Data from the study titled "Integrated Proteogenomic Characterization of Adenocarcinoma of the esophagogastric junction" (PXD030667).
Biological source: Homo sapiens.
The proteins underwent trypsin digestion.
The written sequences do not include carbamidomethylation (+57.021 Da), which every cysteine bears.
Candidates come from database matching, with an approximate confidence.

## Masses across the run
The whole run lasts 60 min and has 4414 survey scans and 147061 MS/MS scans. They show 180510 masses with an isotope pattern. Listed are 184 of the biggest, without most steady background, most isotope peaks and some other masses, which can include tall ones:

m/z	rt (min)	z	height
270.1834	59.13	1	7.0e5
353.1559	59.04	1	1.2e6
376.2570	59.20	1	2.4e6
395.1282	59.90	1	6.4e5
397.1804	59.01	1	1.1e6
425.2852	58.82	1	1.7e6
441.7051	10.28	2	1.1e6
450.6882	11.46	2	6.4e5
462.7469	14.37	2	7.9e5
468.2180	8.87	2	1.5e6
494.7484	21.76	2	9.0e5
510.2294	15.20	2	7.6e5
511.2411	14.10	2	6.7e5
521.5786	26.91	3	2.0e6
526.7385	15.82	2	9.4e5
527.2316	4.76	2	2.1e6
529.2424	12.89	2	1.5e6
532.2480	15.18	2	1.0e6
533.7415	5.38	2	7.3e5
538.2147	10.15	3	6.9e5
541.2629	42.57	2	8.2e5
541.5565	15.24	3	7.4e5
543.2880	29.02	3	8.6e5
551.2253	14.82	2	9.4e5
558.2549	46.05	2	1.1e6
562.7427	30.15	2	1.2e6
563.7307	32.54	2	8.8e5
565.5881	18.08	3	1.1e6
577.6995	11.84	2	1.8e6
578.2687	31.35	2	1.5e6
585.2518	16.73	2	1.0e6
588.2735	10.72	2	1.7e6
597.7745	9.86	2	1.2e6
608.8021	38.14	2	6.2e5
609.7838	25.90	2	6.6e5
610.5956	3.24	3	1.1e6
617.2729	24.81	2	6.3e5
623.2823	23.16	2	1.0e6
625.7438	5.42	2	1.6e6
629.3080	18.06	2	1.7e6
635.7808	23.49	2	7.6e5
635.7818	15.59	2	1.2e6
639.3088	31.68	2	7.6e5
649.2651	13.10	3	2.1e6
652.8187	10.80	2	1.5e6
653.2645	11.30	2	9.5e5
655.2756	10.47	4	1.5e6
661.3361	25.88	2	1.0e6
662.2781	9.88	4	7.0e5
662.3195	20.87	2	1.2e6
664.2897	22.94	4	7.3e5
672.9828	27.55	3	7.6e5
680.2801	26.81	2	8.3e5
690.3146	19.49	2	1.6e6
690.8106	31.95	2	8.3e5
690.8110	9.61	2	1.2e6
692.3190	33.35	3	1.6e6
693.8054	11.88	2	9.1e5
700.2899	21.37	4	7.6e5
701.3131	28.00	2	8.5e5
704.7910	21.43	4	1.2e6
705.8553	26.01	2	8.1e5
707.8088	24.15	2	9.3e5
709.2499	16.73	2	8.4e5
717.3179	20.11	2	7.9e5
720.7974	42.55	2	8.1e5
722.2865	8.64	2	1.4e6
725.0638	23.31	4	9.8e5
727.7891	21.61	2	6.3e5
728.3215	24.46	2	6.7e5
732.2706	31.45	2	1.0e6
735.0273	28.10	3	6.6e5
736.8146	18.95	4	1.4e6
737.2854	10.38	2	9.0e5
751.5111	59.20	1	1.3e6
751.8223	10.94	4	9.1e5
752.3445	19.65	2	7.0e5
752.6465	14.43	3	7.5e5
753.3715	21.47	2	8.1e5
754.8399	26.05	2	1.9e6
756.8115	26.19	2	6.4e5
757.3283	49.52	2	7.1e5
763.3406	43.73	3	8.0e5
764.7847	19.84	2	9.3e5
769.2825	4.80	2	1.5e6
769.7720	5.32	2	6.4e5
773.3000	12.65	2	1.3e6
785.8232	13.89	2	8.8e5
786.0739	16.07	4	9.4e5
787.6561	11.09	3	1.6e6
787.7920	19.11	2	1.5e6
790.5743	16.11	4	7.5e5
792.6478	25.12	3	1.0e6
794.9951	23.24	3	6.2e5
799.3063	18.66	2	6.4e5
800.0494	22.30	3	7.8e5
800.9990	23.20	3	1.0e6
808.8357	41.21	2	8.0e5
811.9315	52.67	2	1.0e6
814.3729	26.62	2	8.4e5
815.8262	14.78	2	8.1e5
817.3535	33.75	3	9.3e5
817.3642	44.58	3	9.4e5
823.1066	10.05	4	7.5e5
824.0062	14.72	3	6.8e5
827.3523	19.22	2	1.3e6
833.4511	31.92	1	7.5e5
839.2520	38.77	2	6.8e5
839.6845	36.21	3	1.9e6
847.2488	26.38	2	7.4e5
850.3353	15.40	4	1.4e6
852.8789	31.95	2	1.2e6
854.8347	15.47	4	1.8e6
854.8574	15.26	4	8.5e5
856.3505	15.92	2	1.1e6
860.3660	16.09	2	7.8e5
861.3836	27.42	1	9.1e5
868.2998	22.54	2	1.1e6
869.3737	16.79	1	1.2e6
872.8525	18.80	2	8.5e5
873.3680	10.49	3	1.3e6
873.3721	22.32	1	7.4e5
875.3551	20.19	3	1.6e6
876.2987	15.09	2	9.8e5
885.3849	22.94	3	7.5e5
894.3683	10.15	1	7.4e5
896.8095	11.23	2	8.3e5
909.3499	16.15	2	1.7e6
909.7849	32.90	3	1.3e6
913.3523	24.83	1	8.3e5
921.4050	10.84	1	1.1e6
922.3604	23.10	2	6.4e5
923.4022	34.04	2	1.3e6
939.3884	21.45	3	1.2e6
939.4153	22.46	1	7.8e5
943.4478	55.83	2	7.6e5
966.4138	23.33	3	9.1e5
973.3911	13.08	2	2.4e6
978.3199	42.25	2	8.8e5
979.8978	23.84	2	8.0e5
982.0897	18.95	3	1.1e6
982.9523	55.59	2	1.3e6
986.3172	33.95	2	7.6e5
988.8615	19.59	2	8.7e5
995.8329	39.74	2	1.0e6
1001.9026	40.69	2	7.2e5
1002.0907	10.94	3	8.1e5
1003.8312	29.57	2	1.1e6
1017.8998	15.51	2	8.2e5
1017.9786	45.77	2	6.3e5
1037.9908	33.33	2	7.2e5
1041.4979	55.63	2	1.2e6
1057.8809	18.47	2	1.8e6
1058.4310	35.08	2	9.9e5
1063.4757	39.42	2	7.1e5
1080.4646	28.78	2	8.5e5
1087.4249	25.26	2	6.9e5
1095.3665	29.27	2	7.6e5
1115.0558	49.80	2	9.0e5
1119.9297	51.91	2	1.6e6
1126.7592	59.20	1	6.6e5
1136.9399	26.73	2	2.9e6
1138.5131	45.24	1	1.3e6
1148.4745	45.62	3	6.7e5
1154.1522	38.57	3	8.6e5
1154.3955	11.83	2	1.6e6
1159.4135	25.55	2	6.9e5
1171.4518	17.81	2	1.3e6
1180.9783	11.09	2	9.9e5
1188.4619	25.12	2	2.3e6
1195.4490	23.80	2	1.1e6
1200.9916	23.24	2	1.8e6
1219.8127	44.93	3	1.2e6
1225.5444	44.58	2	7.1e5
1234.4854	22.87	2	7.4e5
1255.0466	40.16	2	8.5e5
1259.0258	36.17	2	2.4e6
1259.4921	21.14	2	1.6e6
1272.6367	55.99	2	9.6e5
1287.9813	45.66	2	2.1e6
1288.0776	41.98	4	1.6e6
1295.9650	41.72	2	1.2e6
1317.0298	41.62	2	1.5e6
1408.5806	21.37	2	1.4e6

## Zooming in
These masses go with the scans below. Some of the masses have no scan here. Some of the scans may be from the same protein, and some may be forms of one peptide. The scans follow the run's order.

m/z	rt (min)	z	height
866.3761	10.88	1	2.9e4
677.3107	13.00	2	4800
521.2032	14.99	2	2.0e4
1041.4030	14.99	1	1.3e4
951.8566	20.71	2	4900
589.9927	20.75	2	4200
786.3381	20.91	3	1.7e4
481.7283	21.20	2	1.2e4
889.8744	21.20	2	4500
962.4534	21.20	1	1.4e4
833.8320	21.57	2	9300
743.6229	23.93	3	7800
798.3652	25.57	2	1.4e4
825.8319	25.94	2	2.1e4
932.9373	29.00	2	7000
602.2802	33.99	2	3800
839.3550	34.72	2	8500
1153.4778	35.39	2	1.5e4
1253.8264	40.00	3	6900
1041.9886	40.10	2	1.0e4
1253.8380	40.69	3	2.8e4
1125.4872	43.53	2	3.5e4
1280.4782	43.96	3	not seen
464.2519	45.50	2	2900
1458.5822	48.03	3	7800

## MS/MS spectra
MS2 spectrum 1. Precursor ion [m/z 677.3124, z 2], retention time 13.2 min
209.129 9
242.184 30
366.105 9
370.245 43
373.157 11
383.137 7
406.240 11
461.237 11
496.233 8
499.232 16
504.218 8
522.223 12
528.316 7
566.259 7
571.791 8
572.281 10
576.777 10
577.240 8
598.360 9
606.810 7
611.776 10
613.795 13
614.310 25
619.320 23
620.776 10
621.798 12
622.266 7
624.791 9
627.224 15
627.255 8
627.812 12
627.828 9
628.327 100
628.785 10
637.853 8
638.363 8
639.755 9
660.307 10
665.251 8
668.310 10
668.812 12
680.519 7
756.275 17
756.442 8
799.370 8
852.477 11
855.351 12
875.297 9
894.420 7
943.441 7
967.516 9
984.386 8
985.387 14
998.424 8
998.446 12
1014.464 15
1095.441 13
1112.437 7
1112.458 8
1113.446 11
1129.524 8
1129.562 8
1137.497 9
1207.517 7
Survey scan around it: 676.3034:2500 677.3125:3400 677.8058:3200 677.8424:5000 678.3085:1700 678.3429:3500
Peptide matches:
1. IKQEVES(+79.97)PTDK 80%
2. IKQEVESPT(+79.97)DK 15%
Peak assignments under the best match: 242.18 = b2+, 366.11 = internal S(+79.97)PT, 370.25 = b3+, 496.23 = b8++, 571.79 = y10-H3PO4++, 598.36 = b5+, 611.78 = y10-H2O++, 620.78 = y10++, 628.33 = precursor-H3PO4++, 668.31 = precursor-H2O++, 668.81 = precursor-NH3++, 756.28 = y6+, 855.35 = y7+, 984.39 = y8+, 1014.46 = y9-H3PO4+, 1095.44 = y9-NH3+, 1112.46 = y9+, 1207.52 = b10+

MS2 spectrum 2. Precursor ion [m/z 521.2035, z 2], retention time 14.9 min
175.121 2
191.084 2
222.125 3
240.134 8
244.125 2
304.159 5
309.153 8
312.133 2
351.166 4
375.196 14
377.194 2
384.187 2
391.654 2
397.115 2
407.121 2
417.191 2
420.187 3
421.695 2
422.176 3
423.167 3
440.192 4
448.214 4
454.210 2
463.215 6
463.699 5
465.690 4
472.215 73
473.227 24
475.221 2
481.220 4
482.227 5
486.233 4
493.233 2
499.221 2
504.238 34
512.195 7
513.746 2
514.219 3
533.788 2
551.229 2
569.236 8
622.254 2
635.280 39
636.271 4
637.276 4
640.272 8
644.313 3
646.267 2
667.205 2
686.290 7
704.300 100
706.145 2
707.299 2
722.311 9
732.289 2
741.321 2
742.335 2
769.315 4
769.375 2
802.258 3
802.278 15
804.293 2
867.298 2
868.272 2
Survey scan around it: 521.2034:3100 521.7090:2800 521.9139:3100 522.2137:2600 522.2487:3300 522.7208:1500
Peptide matches:
1. (-17.03)-QKS(+79.97)MEAER 99%
Peak assignments: 175.12 = y1+, 222.13 = b2-H2O+, 240.13 = b2+, 304.16 = y2+, 309.15 = b3-H3PO4+, 375.20 = y3+, 440.19 = b4-H3PO4+, 465.69 = y7++, 472.22 = precursor-H3PO4++, 486.23 = y4-H2O+, 504.24 = y4+, 512.20 = precursor-H2O++, 569.24 = b5-H3PO4+, 635.28 = y5+, 640.27 = b6-H3PO4+, 667.21 = b5+, 704.30 = y6-H3PO4+, 769.32 = b7-H3PO4+, 802.28 = y6+, 867.30 = b7+

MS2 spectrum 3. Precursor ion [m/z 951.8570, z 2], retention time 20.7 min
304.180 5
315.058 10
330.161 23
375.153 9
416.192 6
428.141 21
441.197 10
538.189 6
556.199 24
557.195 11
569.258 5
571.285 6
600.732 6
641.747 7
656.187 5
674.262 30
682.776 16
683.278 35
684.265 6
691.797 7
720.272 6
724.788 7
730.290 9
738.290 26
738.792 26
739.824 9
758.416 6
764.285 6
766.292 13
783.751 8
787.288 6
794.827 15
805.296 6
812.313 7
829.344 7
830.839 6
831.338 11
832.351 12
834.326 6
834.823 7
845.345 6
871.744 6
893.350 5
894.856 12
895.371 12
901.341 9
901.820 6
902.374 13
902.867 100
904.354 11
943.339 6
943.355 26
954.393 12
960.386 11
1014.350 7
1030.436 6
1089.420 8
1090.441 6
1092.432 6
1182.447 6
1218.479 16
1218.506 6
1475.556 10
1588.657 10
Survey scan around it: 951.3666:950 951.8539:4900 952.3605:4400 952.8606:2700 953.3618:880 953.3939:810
Peptide matches:
1. TGEEREEEEEEQIS(+79.97)E 99%
Peak assignments: 315.06 = y2+, 330.16 = y3-H3PO4+, 428.14 = y3+, 538.19 = y4-H2O+, 556.20 = y4+, 600.73 = b10-H2O++, 674.26 = b11++, 738.29 = b12++, 738.79 = b12++ iso1, 794.83 = b13++, 829.34 = b14-H3PO4++, 831.34 = b7+, 845.35 = y7-H3PO4+, 901.34 = y14++, 902.87 = precursor-H3PO4++, 943.34 = y7+, 943.36 = b8-NH3+, 960.39 = b8+, 1089.42 = b9+, 1218.48 = b10+, 1475.56 = b12+, 1588.66 = b13+

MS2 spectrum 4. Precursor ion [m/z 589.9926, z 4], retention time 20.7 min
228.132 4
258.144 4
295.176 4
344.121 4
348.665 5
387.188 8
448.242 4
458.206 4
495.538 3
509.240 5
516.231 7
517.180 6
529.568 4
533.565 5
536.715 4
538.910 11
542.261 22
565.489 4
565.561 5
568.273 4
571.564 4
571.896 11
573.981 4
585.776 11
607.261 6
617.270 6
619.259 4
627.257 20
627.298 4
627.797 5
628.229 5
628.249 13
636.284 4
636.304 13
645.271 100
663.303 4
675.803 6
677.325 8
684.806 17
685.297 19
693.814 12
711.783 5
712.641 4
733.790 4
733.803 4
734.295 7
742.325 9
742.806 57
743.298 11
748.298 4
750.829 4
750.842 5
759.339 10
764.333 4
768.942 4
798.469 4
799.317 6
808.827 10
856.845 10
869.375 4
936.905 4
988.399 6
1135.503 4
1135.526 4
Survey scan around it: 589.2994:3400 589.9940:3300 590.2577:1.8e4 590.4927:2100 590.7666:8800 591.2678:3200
Peptide matches:
1. KEEEEPMDTSS(+79.97)VTHTEHYK 55%
2. KEEEEPMDTSSVT(+79.97)HTEHYK 35%
3. KEEEEPMDTS(+79.97)SVTHTEHYK 5%
Peak assignments under the best match: 258.14 = b2+, 387.19 = b3+, 495.54 = y12+++, 516.23 = b4+, 517.18 = internal EEEE, 536.72 = b9-NH3++, 542.26 = y9-H3PO4++, 571.56 = y14+++, 585.78 = y10-H3PO4++, 627.26 = b5-H2O+, 628.25 = b5-NH3+, 636.30 = y11-H3PO4++, 645.27 = b5+, 677.33 = y5+, 685.30 = y11++, 693.81 = y12-H3PO4++, 733.80 = y12-H2O++, 734.30 = y12-NH3++, 742.33 = b6+, 742.81 = y12++, 759.34 = y13-H3PO4++, 799.32 = y13-H2O++, 856.85 = y14++, 936.91 = y16-H3PO4++, 988.40 = b8+

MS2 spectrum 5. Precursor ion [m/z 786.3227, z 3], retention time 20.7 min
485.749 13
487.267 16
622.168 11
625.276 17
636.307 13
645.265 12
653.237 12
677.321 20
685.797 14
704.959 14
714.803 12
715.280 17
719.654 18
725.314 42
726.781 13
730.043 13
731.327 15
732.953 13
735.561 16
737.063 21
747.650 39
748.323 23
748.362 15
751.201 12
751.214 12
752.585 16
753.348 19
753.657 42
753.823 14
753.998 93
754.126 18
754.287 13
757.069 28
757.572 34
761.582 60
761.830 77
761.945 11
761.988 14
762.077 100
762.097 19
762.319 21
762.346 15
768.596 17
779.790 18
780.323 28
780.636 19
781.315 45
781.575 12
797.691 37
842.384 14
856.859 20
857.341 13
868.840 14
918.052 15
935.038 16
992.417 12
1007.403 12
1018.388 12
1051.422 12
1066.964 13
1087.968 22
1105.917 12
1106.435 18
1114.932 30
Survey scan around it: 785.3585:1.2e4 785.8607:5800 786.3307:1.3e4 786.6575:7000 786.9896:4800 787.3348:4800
Peptide matches:
1. KKGDGGGAGGGGGGGGSGGGGS(+79.97)GGGGGGGSSR 25%
2. KEEEEPMDTSSVT(+79.97)HTEHYK 10%
Peak assignments under the best match: 748.32 = y10+, 753.66 = precursor-H3PO4+++, 754.00 = precursor-H3PO4+++ iso1, 780.32 = precursor-H2O+++, 780.64 = precursor-NH3+++, 1105.92 = y31-H2O++, 1106.44 = y31-NH3++, 1114.93 = y31++

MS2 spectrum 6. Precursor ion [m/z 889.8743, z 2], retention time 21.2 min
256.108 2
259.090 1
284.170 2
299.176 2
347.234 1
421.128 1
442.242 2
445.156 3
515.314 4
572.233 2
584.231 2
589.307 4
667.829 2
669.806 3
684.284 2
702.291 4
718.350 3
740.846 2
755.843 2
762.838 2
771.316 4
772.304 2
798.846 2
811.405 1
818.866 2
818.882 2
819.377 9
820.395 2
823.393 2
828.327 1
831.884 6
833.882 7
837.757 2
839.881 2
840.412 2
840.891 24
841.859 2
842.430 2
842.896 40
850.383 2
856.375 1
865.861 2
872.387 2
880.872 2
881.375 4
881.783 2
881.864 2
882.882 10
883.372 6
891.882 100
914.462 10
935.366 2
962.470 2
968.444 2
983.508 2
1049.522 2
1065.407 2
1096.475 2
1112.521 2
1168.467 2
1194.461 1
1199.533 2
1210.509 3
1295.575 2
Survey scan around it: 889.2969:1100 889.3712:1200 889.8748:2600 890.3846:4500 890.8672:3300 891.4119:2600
Peptide matches:
1. KSTS(+79.97)MDSGSSESPASLK 35%
2. KS(+79.97)TSMDSGSSESPASLK 30%
3. KST(+79.97)SMDSGSSESPASLK 15%
4. KSTSMDSGSSES(+79.97)PASLK 5%
Peak assignments under the best match: 299.18 = b3-H2O+, 347.23 = y3+, 515.31 = y5+, 840.89 = precursor-H3PO4++, 880.87 = precursor-H2O++, 881.38 = precursor-NH3++, 962.47 = y10+, 1049.52 = y11+, 1295.58 = y13+

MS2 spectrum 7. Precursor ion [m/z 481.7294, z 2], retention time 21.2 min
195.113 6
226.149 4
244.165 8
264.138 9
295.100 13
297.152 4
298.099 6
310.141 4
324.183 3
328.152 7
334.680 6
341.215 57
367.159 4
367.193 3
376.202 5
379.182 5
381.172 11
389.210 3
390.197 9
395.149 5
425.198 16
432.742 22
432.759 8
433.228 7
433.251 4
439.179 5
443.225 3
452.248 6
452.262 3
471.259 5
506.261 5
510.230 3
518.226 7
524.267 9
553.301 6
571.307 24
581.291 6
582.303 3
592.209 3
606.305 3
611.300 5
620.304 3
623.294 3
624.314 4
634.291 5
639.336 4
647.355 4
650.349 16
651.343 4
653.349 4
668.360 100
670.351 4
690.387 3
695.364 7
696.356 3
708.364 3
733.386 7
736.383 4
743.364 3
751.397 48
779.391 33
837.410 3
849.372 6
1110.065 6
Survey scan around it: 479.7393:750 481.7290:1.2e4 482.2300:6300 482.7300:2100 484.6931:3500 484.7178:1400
Peptide matches:
1. IT(+79.97)PTEPPK 99%
Peak assignments: 195.11 = internal PP, 244.17 = y2+, 295.10 = b2+, 310.14 = internal PTE-H2O, 328.15 = internal PTE, 334.68 = y6++, 341.22 = y3+, 376.20 = y7-H3PO4++, 425.20 = y7++, 432.74 = precursor-H3PO4++, 452.25 = y4-H2O+, 524.27 = b5-H3PO4+, 553.30 = y5-H2O+, 571.31 = y5+, 650.35 = y6-H2O+, 651.34 = y6-NH3+, 668.36 = y6+, 751.40 = y7-H3PO4+, 849.37 = y7+

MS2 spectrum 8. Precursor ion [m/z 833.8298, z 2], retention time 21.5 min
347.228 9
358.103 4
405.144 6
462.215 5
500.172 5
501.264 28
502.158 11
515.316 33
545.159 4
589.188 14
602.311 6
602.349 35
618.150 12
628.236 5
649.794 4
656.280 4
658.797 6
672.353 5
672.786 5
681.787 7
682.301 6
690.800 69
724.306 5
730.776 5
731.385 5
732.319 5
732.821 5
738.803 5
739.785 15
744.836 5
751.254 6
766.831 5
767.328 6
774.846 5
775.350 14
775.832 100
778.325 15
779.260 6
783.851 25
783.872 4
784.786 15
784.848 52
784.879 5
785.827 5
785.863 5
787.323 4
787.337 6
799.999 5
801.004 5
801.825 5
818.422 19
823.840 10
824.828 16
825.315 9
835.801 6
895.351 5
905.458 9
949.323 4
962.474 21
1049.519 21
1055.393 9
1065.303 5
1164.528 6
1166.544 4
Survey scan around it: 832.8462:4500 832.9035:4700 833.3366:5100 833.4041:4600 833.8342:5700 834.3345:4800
Peptide matches:
1. STS(+79.97)M(+15.99)DSGSSESPASLK 95%
Peak assignments: 347.23 = y3+, 405.14 = b4-H3PO4+, 515.32 = y5+, 602.35 = y6+, 618.15 = b5+, 656.28 = y13++, 690.80 = y14-H3PO4++, 730.78 = y14-H2O++, 731.39 = y7+, 739.79 = y14++, 751.25 = b8-H3PO4+, 801.83 = precursor-CH4SO++, 818.42 = y8+, 824.83 = precursor-H2O++, 825.32 = precursor-NH3++, 905.46 = y9+, 962.47 = y10+, 1065.30 = b10+, 1164.53 = y12+

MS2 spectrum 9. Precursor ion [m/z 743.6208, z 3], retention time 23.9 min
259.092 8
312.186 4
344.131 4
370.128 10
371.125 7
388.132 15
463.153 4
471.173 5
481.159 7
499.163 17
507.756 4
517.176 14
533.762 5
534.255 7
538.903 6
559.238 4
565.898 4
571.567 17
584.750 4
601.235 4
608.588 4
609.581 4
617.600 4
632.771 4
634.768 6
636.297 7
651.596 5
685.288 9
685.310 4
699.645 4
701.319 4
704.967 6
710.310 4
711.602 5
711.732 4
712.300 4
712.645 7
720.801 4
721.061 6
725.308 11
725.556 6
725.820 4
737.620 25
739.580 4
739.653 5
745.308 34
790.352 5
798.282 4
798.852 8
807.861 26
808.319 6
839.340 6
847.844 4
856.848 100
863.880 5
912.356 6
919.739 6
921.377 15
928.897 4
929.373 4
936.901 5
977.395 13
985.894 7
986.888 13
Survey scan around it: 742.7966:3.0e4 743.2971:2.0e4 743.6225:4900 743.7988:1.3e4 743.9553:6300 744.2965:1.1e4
Peptide matches:
1. EEEEPMDTS(+79.97)SVTHTEHYK 30%
2. EEEEPMDTSS(+79.97)VTHTEHYK 25%
3. EEEEPMDTSSVTHT(+79.97)EHYK 15%
4. EEEEPMDTSSVT(+79.97)HTEHYK 15%
Peak assignments under the best match: 259.09 = b2+, 370.13 = b3-H2O+, 388.13 = b3+, 499.16 = b4-H2O+, 507.76 = y8++, 517.18 = b4+, 634.77 = y10++, 636.30 = y11-H3PO4++, 685.29 = y11++, 737.62 = precursor-H2O+++, 807.86 = y14-H3PO4++, 808.32 = y13++, 847.84 = y14-H2O++, 856.85 = y14++, 912.36 = y15-H2O++, 921.38 = y15++, 936.90 = y16-H3PO4++, 977.40 = y16-NH3++, 985.89 = y16++

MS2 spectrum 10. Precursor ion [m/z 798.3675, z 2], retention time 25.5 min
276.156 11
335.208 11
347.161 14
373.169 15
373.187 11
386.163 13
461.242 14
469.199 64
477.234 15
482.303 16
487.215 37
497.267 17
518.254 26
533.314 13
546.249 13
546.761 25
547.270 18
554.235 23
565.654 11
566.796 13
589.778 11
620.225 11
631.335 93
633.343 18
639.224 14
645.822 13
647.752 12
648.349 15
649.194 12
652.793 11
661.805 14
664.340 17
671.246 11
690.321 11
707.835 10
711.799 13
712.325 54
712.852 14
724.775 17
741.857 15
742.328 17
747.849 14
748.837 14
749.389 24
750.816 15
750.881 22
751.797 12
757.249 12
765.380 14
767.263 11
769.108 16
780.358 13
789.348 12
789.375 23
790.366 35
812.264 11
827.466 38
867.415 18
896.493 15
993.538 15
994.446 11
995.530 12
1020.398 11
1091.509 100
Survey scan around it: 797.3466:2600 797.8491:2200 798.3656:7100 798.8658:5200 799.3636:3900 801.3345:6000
Peptide matches:
1. TATGSSPS(+79.97)PVLGQGEK 99%
Peak assignments: 276.16 = y2+, 461.24 = y4+, 487.22 = b6-H2O+, 497.27 = y10-H3PO4++, 518.25 = y5+, 589.78 = y11++, 631.34 = y6+, 652.79 = y13-H2O++, 661.81 = y13++, 712.33 = y14++, 747.85 = y15++, 749.39 = precursor-H3PO4++, 789.38 = precursor-H2O++, 827.47 = y8+, 867.42 = b10-H3PO4+, 896.49 = y9-H3PO4+, 993.54 = y10-H3PO4+, 994.45 = y9+, 1091.51 = y10+

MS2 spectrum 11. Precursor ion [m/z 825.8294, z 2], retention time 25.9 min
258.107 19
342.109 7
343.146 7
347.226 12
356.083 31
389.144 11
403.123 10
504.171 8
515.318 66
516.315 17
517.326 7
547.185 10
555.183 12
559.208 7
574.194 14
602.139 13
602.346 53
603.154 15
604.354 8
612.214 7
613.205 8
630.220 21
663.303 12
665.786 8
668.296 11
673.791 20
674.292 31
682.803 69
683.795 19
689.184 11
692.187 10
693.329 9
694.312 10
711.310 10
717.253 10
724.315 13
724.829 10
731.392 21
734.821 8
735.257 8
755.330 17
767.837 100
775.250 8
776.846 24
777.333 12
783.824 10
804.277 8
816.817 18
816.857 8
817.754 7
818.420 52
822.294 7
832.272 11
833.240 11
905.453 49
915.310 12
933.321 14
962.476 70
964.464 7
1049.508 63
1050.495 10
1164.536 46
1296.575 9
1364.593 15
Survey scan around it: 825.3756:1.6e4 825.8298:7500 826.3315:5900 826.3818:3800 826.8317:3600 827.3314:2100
Against scan 8, the neutral mass is about 16.00 Da lighter. Shared peaks include that scan's y3+, y5+, y6+, y7+, y8+, y9+, y10+ and y12+.
Peptide matches:
1. STS(+79.97)MDSGSSESPASLK 95%
Peak assignments: 258.11 = b3-H3PO4+, 347.23 = y3+, 356.08 = b3+, 389.14 = b4-H3PO4+, 504.17 = b5-H3PO4+, 515.32 = y5+, 602.35 = y6+, 682.80 = y14-H3PO4++, 689.18 = b6+, 731.39 = y7+, 735.26 = b8-H3PO4+, 776.85 = precursor-H3PO4++, 816.82 = precursor-H2O++, 818.42 = y8+, 822.29 = b9-H3PO4+, 833.24 = b8+, 905.45 = y9+, 962.48 = y10+, 1049.51 = y11+, 1164.54 = y12+, 1364.59 = y14-H3PO4+

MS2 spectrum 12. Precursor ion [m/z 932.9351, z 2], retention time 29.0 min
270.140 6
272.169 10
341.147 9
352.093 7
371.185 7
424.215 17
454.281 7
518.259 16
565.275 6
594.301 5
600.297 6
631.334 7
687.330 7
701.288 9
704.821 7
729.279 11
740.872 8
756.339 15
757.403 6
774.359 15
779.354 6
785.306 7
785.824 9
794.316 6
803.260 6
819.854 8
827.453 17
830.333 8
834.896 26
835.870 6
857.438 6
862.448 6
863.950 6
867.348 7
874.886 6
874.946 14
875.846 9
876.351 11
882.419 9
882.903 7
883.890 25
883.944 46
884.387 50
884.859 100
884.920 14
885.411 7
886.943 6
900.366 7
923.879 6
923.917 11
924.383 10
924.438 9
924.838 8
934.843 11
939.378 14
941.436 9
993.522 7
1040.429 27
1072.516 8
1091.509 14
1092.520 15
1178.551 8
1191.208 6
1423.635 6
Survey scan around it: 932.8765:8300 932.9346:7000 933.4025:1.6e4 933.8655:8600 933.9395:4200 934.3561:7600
Against scan 10, the neutral mass is about 269.14 Da heavier. The peaks in common include that scan's y5+, y6+, y8+ and y10+. Shifted by that mass, divided by the ion's charge: that scan's y15++ to 882.42 (y18++ here).
Peptide matches:
1. TPATATGSSPS(+79.97)PVLGQGEK 99%
Peak assignments: 270.14 = b3+, 424.22 = b5-H2O+, 518.26 = y5+, 600.30 = b7+, 631.33 = y6+, 687.33 = b8+, 756.34 = b9-H2O+, 774.36 = b9+, 827.45 = y8+, 882.42 = y18++, 883.94 = precursor-H3PO4++, 923.92 = precursor-H2O++, 924.44 = precursor-NH3++, 993.52 = y10-H3PO4+, 1091.51 = y10+, 1092.52 = y10+ iso1, 1178.55 = y11+, 1423.64 = y14+

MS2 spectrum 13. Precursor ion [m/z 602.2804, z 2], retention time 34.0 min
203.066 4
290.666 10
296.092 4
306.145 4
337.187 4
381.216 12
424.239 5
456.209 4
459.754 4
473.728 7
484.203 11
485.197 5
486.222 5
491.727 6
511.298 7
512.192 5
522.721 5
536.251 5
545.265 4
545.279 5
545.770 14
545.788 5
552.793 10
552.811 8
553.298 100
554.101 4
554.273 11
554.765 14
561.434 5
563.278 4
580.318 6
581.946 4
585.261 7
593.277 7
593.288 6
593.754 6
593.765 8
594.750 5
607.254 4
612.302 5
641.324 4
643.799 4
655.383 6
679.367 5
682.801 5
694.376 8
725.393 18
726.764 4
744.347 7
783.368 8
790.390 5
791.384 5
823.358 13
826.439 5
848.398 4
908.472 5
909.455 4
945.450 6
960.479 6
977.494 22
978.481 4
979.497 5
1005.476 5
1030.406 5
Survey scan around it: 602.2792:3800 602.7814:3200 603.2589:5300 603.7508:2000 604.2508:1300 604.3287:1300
Peptide matches:
1. KS(+79.97)DVEAIFSK 99%
Peak assignments: 381.22 = y3+, 553.30 = precursor-H3PO4++, 593.28 = precursor-H2O++, 593.77 = precursor-NH3++, 612.30 = b6-H3PO4+, 694.38 = y6+, 725.39 = b7-H3PO4+, 823.36 = b7+, 908.47 = y8+, 977.49 = y9-H3PO4+

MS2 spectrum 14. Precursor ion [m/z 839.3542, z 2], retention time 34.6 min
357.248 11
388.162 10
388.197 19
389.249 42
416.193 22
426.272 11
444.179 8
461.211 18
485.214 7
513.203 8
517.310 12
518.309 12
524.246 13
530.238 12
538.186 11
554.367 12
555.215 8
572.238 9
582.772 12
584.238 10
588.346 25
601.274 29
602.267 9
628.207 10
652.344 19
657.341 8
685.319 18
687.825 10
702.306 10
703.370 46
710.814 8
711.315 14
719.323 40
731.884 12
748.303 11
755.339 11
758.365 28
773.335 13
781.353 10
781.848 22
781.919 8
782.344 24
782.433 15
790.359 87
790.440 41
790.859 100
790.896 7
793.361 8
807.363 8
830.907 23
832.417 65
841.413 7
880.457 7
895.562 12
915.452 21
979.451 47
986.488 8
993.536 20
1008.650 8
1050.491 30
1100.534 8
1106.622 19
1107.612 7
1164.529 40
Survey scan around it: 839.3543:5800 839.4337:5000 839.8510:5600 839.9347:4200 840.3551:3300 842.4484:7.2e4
Peptide matches:
1. AAS(+79.97)GFNAM(+15.99)EDAQTLR 99%
Peak assignments: 389.25 = y3+, 416.19 = b5-H3PO4+, 517.31 = y4+, 530.24 = b6-H3PO4+, 582.77 = y10++, 588.35 = y5+, 601.27 = b7-H3PO4+, 628.21 = b6+, 703.37 = y6+, 719.32 = y13-H3PO4++, 748.30 = b8-H3PO4+, 790.36 = precursor-H3PO4++, 790.86 = precursor-H3PO4++ iso1, 832.42 = y7+, 915.45 = y8-CH4SO+, 979.45 = y8+, 986.49 = y9-CH4SO+, 1050.49 = y9+, 1100.53 = y10-CH4SO+, 1164.53 = y10+

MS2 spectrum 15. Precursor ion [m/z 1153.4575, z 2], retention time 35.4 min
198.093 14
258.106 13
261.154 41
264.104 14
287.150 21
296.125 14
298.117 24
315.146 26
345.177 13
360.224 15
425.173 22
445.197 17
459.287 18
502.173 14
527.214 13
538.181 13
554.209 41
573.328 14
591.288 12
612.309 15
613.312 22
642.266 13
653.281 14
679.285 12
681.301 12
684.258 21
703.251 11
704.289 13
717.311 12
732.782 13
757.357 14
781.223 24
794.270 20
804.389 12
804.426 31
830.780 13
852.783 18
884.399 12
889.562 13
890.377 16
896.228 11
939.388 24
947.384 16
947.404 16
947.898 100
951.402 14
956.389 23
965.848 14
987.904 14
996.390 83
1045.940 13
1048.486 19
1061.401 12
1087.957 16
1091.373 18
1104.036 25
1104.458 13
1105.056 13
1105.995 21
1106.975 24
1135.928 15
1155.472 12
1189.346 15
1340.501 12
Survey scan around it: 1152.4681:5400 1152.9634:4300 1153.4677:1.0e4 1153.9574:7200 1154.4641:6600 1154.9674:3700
Peptide matches:
1. WQPDT(+79.97)EEEYEDSSGNVVNK 45%
2. WQPDTEEEYEDS(+79.97)SGNVVNK 20%
3. WQPDTEEEYEDSS(+79.97)GNVVNK 10%
4. WQPDTEEEY(+79.97)EDSSGNVVNK 10%
Peak assignments under the best match: 261.15 = y2+, 287.15 = a2+, 298.12 = b2-NH3+, 315.15 = b2+, 360.22 = y3+, 459.29 = y4+, 573.33 = y5+, 781.22 = internal PDT(+79.97)EEE, 804.43 = y8+, 947.40 = y17-H3PO4++, 996.39 = y17++, 1048.49 = y10+, 1104.46 = precursor-H3PO4++

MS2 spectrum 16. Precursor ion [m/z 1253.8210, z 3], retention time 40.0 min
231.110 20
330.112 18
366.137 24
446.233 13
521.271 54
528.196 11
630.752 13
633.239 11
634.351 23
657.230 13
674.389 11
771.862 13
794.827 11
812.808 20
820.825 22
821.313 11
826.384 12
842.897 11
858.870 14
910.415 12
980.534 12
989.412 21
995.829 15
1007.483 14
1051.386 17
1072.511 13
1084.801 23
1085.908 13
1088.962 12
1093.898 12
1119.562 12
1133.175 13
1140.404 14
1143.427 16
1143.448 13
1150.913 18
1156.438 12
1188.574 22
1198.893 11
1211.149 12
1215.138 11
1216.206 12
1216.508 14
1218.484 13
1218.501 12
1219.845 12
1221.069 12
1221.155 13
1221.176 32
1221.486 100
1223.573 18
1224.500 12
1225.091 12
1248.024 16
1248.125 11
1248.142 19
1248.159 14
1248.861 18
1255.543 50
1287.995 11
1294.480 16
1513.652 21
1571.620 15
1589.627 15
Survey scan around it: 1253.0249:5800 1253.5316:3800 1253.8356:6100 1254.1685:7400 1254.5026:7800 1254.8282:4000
Peptide matches:
1. TGEEREEEEEEQISES(+79.97)ES(+79.97)EDEENEIIYNPK 25%
2. TGEEREEEEEEQIS(+79.97)ES(+79.97)ESEDEENEIIYNPK 15%
3. TGEEREEEEEEQIS(+79.97)ESES(+79.97)EDEENEIIYNPK 15%
Peak assignments under the best match: 521.27 = y4+, 634.35 = y5+, 794.83 = b13++, 1119.56 = y9+, 1198.89 = b19++, 1218.48 = b10+, 1221.16 = precursor-H3PO4+++, 1248.14 = precursor-NH3+++, 1571.62 = b13-NH3+

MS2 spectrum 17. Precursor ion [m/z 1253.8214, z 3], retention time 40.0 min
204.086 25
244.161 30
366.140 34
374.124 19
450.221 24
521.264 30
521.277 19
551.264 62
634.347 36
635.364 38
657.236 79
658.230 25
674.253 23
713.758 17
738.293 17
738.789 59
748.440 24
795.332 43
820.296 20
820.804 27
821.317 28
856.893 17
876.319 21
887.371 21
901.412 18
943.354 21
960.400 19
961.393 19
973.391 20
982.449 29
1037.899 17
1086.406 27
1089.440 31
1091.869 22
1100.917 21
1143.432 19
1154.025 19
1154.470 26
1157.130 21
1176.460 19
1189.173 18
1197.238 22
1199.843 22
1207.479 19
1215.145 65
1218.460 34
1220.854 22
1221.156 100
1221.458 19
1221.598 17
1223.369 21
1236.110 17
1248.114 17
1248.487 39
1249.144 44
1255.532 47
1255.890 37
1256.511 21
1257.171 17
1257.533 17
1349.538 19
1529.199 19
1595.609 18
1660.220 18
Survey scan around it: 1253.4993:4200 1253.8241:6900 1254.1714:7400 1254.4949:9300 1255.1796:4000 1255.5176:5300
Peptide matches:
1. TGEEREEEEEEQISES(+79.97)ES(+79.97)EDEENEIIYNPK 30%
2. TGEEREEEEEEQIS(+79.97)ESES(+79.97)EDEENEIIYNPK 30%
3. TGEEREEEEEEQIS(+79.97)ES(+79.97)ESEDEENEIIYNPK 25%
Peak assignments under the best match: 521.28 = y4+, 634.35 = y5+, 674.25 = b11++, 738.29 = b12++, 943.35 = b8-NH3+, 960.40 = b8+, 1086.41 = y17++, 1089.44 = b9+, 1218.46 = b10+, 1221.16 = precursor-H3PO4+++

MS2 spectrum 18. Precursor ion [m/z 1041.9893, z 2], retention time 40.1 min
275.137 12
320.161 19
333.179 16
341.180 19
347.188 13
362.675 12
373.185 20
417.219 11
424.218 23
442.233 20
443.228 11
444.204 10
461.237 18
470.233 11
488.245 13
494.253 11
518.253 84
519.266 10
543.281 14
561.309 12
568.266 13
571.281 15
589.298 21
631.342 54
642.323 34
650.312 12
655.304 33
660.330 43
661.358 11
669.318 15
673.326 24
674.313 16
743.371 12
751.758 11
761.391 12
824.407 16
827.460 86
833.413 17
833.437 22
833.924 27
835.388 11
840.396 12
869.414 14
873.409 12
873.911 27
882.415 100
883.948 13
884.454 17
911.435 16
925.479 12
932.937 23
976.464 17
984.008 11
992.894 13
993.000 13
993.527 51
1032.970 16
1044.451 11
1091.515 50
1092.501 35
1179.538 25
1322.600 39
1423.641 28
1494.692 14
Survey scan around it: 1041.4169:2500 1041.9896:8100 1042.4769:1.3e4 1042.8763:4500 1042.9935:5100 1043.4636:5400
Relative to scan 12, the neutral mass is about 218.11 Da heavier. The peaks in common include that scan's y5+, y6+, y8+, y10+, y14+ and y18++. Shifted by that mass: that scan's b3+ to 488.25 (b5+ here).
Peptide matches:
1. AFTPATATGSSPS(+79.97)PVLGQGEK 99%
Peak assignments: 320.16 = b3+, 333.18 = y3+, 341.18 = internal PATA, 417.22 = b4+, 442.23 = internal PATAT, 443.23 = y4-H2O+, 444.20 = y4-NH3+, 461.24 = y4+, 470.23 = b5-H2O+, 488.25 = b5+, 518.25 = y5+, 571.28 = b6-H2O+, 589.30 = b6+, 631.34 = y6+, 642.32 = b7-H2O+, 660.33 = b7+, 743.37 = b8-H2O+, 761.39 = b8+, 827.46 = y8+, 833.44 = y18-H3PO4++, 873.41 = y18-H2O++, 873.91 = y18-NH3++, 882.42 = y18++, 883.95 = y19-H3PO4++, 884.45 = y19-H3PO4++ iso1, 932.94 = y19++, 976.46 = y9-H2O+, 993.00 = precursor-H3PO4++, 993.53 = y10-H3PO4+, 1032.97 = precursor-H2O++, 1091.52 = y10+, 1322.60 = y13+, 1423.64 = y14+, 1494.69 = y15+

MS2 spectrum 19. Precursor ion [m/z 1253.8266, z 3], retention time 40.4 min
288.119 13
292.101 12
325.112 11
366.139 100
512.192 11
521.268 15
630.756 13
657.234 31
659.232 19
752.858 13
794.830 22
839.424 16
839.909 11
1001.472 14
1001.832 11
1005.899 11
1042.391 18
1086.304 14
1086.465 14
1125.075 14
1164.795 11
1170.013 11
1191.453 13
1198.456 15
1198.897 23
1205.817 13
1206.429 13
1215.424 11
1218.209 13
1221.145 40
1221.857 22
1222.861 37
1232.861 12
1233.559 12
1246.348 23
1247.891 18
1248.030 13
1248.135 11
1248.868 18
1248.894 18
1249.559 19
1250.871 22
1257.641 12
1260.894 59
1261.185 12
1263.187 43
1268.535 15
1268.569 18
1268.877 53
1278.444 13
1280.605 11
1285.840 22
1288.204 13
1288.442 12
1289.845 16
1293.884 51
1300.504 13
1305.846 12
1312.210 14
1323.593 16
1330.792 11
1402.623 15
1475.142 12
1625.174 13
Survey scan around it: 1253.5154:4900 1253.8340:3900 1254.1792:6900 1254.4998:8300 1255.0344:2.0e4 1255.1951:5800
Peptide matches:
1. TGEEREEEEEEQISES(+79.97)ES(+79.97)EDEENEIIYNPK 20%
2. TGEEREEEEEEQIS(+79.97)ESES(+79.97)EDEENEIIYNPK 15%
3. TGEEREEEEEEQIS(+79.97)ES(+79.97)ESEDEENEIIYNPK 15%
Peak assignments under the best match: 288.12 = b3+, 521.27 = y4+, 794.83 = b13++, 1042.39 = b17-NH3++, 1198.46 = y19-NH3++, 1198.90 = b19++, 1221.15 = precursor-H3PO4+++, 1247.89 = b20-NH3++, 1248.14 = precursor-NH3+++

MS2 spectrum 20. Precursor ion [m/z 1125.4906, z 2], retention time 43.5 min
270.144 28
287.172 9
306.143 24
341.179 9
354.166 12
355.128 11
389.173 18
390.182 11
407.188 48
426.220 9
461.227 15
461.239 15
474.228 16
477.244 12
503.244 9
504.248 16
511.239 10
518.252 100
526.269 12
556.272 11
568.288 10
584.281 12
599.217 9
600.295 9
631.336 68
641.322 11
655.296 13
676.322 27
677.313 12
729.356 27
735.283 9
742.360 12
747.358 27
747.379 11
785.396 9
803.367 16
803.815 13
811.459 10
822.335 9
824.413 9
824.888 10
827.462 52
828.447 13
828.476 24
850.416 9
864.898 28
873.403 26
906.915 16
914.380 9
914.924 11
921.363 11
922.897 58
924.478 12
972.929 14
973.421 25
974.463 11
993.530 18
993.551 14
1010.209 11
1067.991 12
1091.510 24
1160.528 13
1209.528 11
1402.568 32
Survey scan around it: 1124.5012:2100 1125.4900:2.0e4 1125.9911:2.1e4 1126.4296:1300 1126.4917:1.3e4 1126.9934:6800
Against scan 18, this peptide measures about 167.00 Da heavier. The peaks in common include scan 18's y4+, y5+, y6+, y8+ and y10+.
Peptide matches:
1. SAFTPATATGSS(+79.97)PS(+79.97)PVLGQGEK 95%
Peak assignments: 270.14 = internal TPA, 306.14 = b3+, 341.18 = internal PATA, 407.19 = b4+, 461.24 = y4+, 504.25 = b5+, 518.25 = y5+, 631.34 = y6+, 676.32 = b7+, 729.36 = b8-H2O+, 747.36 = b8+, 824.89 = y17-H3PO4++, 827.46 = y8+, 873.40 = y18-H3PO4++, 972.93 = y19++, 974.46 = b11-H2O+, 993.53 = y10-H3PO4+, 1091.51 = y10+, 1160.53 = y11-H3PO4+, 1402.57 = y13+

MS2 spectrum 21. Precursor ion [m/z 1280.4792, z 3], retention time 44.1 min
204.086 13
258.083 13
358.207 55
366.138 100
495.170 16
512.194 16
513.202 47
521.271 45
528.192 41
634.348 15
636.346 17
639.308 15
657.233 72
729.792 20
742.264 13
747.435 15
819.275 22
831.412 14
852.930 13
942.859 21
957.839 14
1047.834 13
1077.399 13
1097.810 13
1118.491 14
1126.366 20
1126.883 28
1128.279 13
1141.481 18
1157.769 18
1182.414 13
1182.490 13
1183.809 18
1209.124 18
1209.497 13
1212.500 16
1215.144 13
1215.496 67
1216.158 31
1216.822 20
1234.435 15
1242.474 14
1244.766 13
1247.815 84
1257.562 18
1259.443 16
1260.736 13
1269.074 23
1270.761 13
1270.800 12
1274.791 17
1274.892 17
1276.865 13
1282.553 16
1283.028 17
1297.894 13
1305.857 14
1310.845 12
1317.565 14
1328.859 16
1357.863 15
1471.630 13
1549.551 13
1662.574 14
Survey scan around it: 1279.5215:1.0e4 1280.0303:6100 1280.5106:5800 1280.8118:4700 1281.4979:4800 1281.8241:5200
Peptide matches:
1. T(+79.97)GEEREEEEEEQIS(+79.97)ESES(+79.97)EDEENEIIYNPK 15%
2. T(+79.97)GEEREEEEEEQIS(+79.97)ES(+79.97)ESEDEENEIIYNPK 15%
3. TGEEREEEEEEQIS(+79.97)ES(+79.97)ES(+79.97)EDEENEIIYNPK 10%
4. T(+79.97)GEEREEEEEEQISES(+79.97)ES(+79.97)EDEENEIIYNPK 10%
Peak assignments under the best match: 358.21 = y3+, 521.27 = y4+, 634.35 = y5+, 747.44 = y6+, 1077.40 = y17-H2O++, 1247.82 = precursor-H3PO4+++, 1274.79 = precursor-NH3+++

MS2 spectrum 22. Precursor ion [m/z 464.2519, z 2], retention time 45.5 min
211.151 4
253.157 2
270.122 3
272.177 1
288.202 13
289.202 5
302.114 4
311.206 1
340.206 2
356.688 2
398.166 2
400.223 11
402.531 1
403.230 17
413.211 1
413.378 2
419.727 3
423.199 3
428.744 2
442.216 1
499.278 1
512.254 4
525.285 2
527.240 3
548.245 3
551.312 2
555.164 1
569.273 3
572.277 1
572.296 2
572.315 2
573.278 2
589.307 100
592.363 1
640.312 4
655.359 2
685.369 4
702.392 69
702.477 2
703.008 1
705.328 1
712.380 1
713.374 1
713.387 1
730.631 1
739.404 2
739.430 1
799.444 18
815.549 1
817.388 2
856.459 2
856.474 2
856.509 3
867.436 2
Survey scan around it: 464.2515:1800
Peptide matches:
1. AGPIWDLR 95%
Peak assignments: 288.20 = y2+, 302.11 = internal WD, 400.22 = y6++, 403.23 = y3+, 419.73 = y7-H2O++, 428.74 = y7++, 525.29 = b5+, 572.28 = y4-NH3+, 589.31 = y4+, 640.31 = b6+, 685.37 = y5-NH3+, 702.39 = y5+, 799.44 = y6+, 856.47 = y7+

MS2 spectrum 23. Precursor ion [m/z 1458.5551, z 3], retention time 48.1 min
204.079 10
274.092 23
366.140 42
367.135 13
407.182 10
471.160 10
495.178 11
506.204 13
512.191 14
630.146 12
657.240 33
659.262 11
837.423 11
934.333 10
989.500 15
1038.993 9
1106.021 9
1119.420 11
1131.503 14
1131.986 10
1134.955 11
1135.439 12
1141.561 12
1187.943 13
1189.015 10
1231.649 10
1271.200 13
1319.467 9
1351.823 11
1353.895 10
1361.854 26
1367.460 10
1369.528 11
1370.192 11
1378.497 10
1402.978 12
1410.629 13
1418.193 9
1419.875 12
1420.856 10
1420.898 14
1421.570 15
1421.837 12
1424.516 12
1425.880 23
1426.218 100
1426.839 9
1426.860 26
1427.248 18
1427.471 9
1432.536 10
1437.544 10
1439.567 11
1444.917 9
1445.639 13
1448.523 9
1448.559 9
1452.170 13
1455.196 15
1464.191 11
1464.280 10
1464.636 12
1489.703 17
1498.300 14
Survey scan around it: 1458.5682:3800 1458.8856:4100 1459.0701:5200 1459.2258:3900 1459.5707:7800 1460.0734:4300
Peptide matches:
1. M(+15.99)ES(+79.97)EGGADDS(+79.97)AEEGDLLDDDDNEDRGDDQLELIKDDEK 60%
Peak assignments: 506.20 = y4+, 630.15 = b5+, 837.42 = y14++, 989.50 = y8+, 1131.50 = y19++, 1189.02 = y20++, 1425.88 = precursor-H3PO4+++, 1426.22 = precursor-H3PO4+++ iso1, 1445.64 = y25++

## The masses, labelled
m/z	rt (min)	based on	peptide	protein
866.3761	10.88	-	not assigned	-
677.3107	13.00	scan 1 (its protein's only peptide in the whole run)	IKQEVES(+79.97)PTDK (site uncertain)	MYB (rests on one peptide)
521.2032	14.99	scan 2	(-17.03)-QKS(+79.97)MEAER	ITSN1
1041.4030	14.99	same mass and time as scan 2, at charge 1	(-17.03)-QKS(+79.97)MEAER	ITSN1
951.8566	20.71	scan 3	TGEEREEEEEEQIS(+79.97)E	SF3A3
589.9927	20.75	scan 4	KEEEEPMDTSS(+79.97)VTHTEHYK (site uncertain)	HNRNPR
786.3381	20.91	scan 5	KKGDGGGAGGGGGGGGSGGGGS(+79.97)GGGGGGGSSR (only a guess)	-
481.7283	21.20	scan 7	IT(+79.97)PTEPPK	ITSN1
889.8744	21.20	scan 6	KSTS(+79.97)MDSGSSESPASLK (site uncertain)	ITSN1
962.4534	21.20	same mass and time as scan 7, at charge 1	IT(+79.97)PTEPPK	ITSN1
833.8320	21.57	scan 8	STS(+79.97)M(+15.99)DSGSSESPASLK	ITSN1
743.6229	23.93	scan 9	EEEEPMDTS(+79.97)SVTHTEHYK (site uncertain)	HNRNPR
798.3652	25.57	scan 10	TATGSSPS(+79.97)PVLGQGEK	ITSN1
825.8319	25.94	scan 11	STS(+79.97)MDSGSSESPASLK	ITSN1
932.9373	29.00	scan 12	TPATATGSSPS(+79.97)PVLGQGEK	ITSN1
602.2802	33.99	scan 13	KS(+79.97)DVEAIFSK	HNRNPC (or a close relative)
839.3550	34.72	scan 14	AAS(+79.97)GFNAM(+15.99)EDAQTLR	ANXA4
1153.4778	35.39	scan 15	WQPDT(+79.97)EEEYEDSSGNVVNK (site uncertain)	SF3A3
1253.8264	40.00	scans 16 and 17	TGEEREEEEEEQISES(+79.97)ES(+79.97)EDEENEIIYNPK (site uncertain)	SF3A3
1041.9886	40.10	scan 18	AFTPATATGSSPS(+79.97)PVLGQGEK	ITSN1
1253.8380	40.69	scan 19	TGEEREEEEEEQISES(+79.97)ES(+79.97)EDEENEIIYNPK (only a guess)	SF3A3, if the peptide is right
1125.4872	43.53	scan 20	SAFTPATATGSS(+79.97)PS(+79.97)PVLGQGEK	ITSN1
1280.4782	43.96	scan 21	T(+79.97)GEEREEEEEEQIS(+79.97)ESES(+79.97)EDEENEIIYNPK (only a guess)	SF3A3, if the peptide is right
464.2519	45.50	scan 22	AGPIWDLR	HNRNPR (or a close relative)
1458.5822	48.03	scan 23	M(+15.99)ES(+79.97)EGGADDS(+79.97)AEEGDLLDDDDNEDRGDDQLELIKDDEK (uncertain)	HNRNPC, if the peptide is right

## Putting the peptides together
- Scans 2, 6, 7, 8, 10, 11, 12, 18 and 20: 8 peptides of Intersectin-1 (ITSN1, Q15811). These scans cover residues 622-629, 891-912, 975-991 and 1143-1150 of its 1721 residues.
- Scans 3, 15 and 17: 3 peptides of Splicing factor 3A subunit 3 (SF3A3, Q12874). These scans cover residues 352-381 and 471-489 of its 501 residues. Scans 16, 19 and 21 may belong here too.
- Scans 4, 9 and 22: 3 peptides of Heterogeneous nuclear ribonucleoprotein R (HNRNPR, O43390). These scans cover residues 13-31 and 188-195 of its 633 residues. 1 of the peptides could also come from a close relative.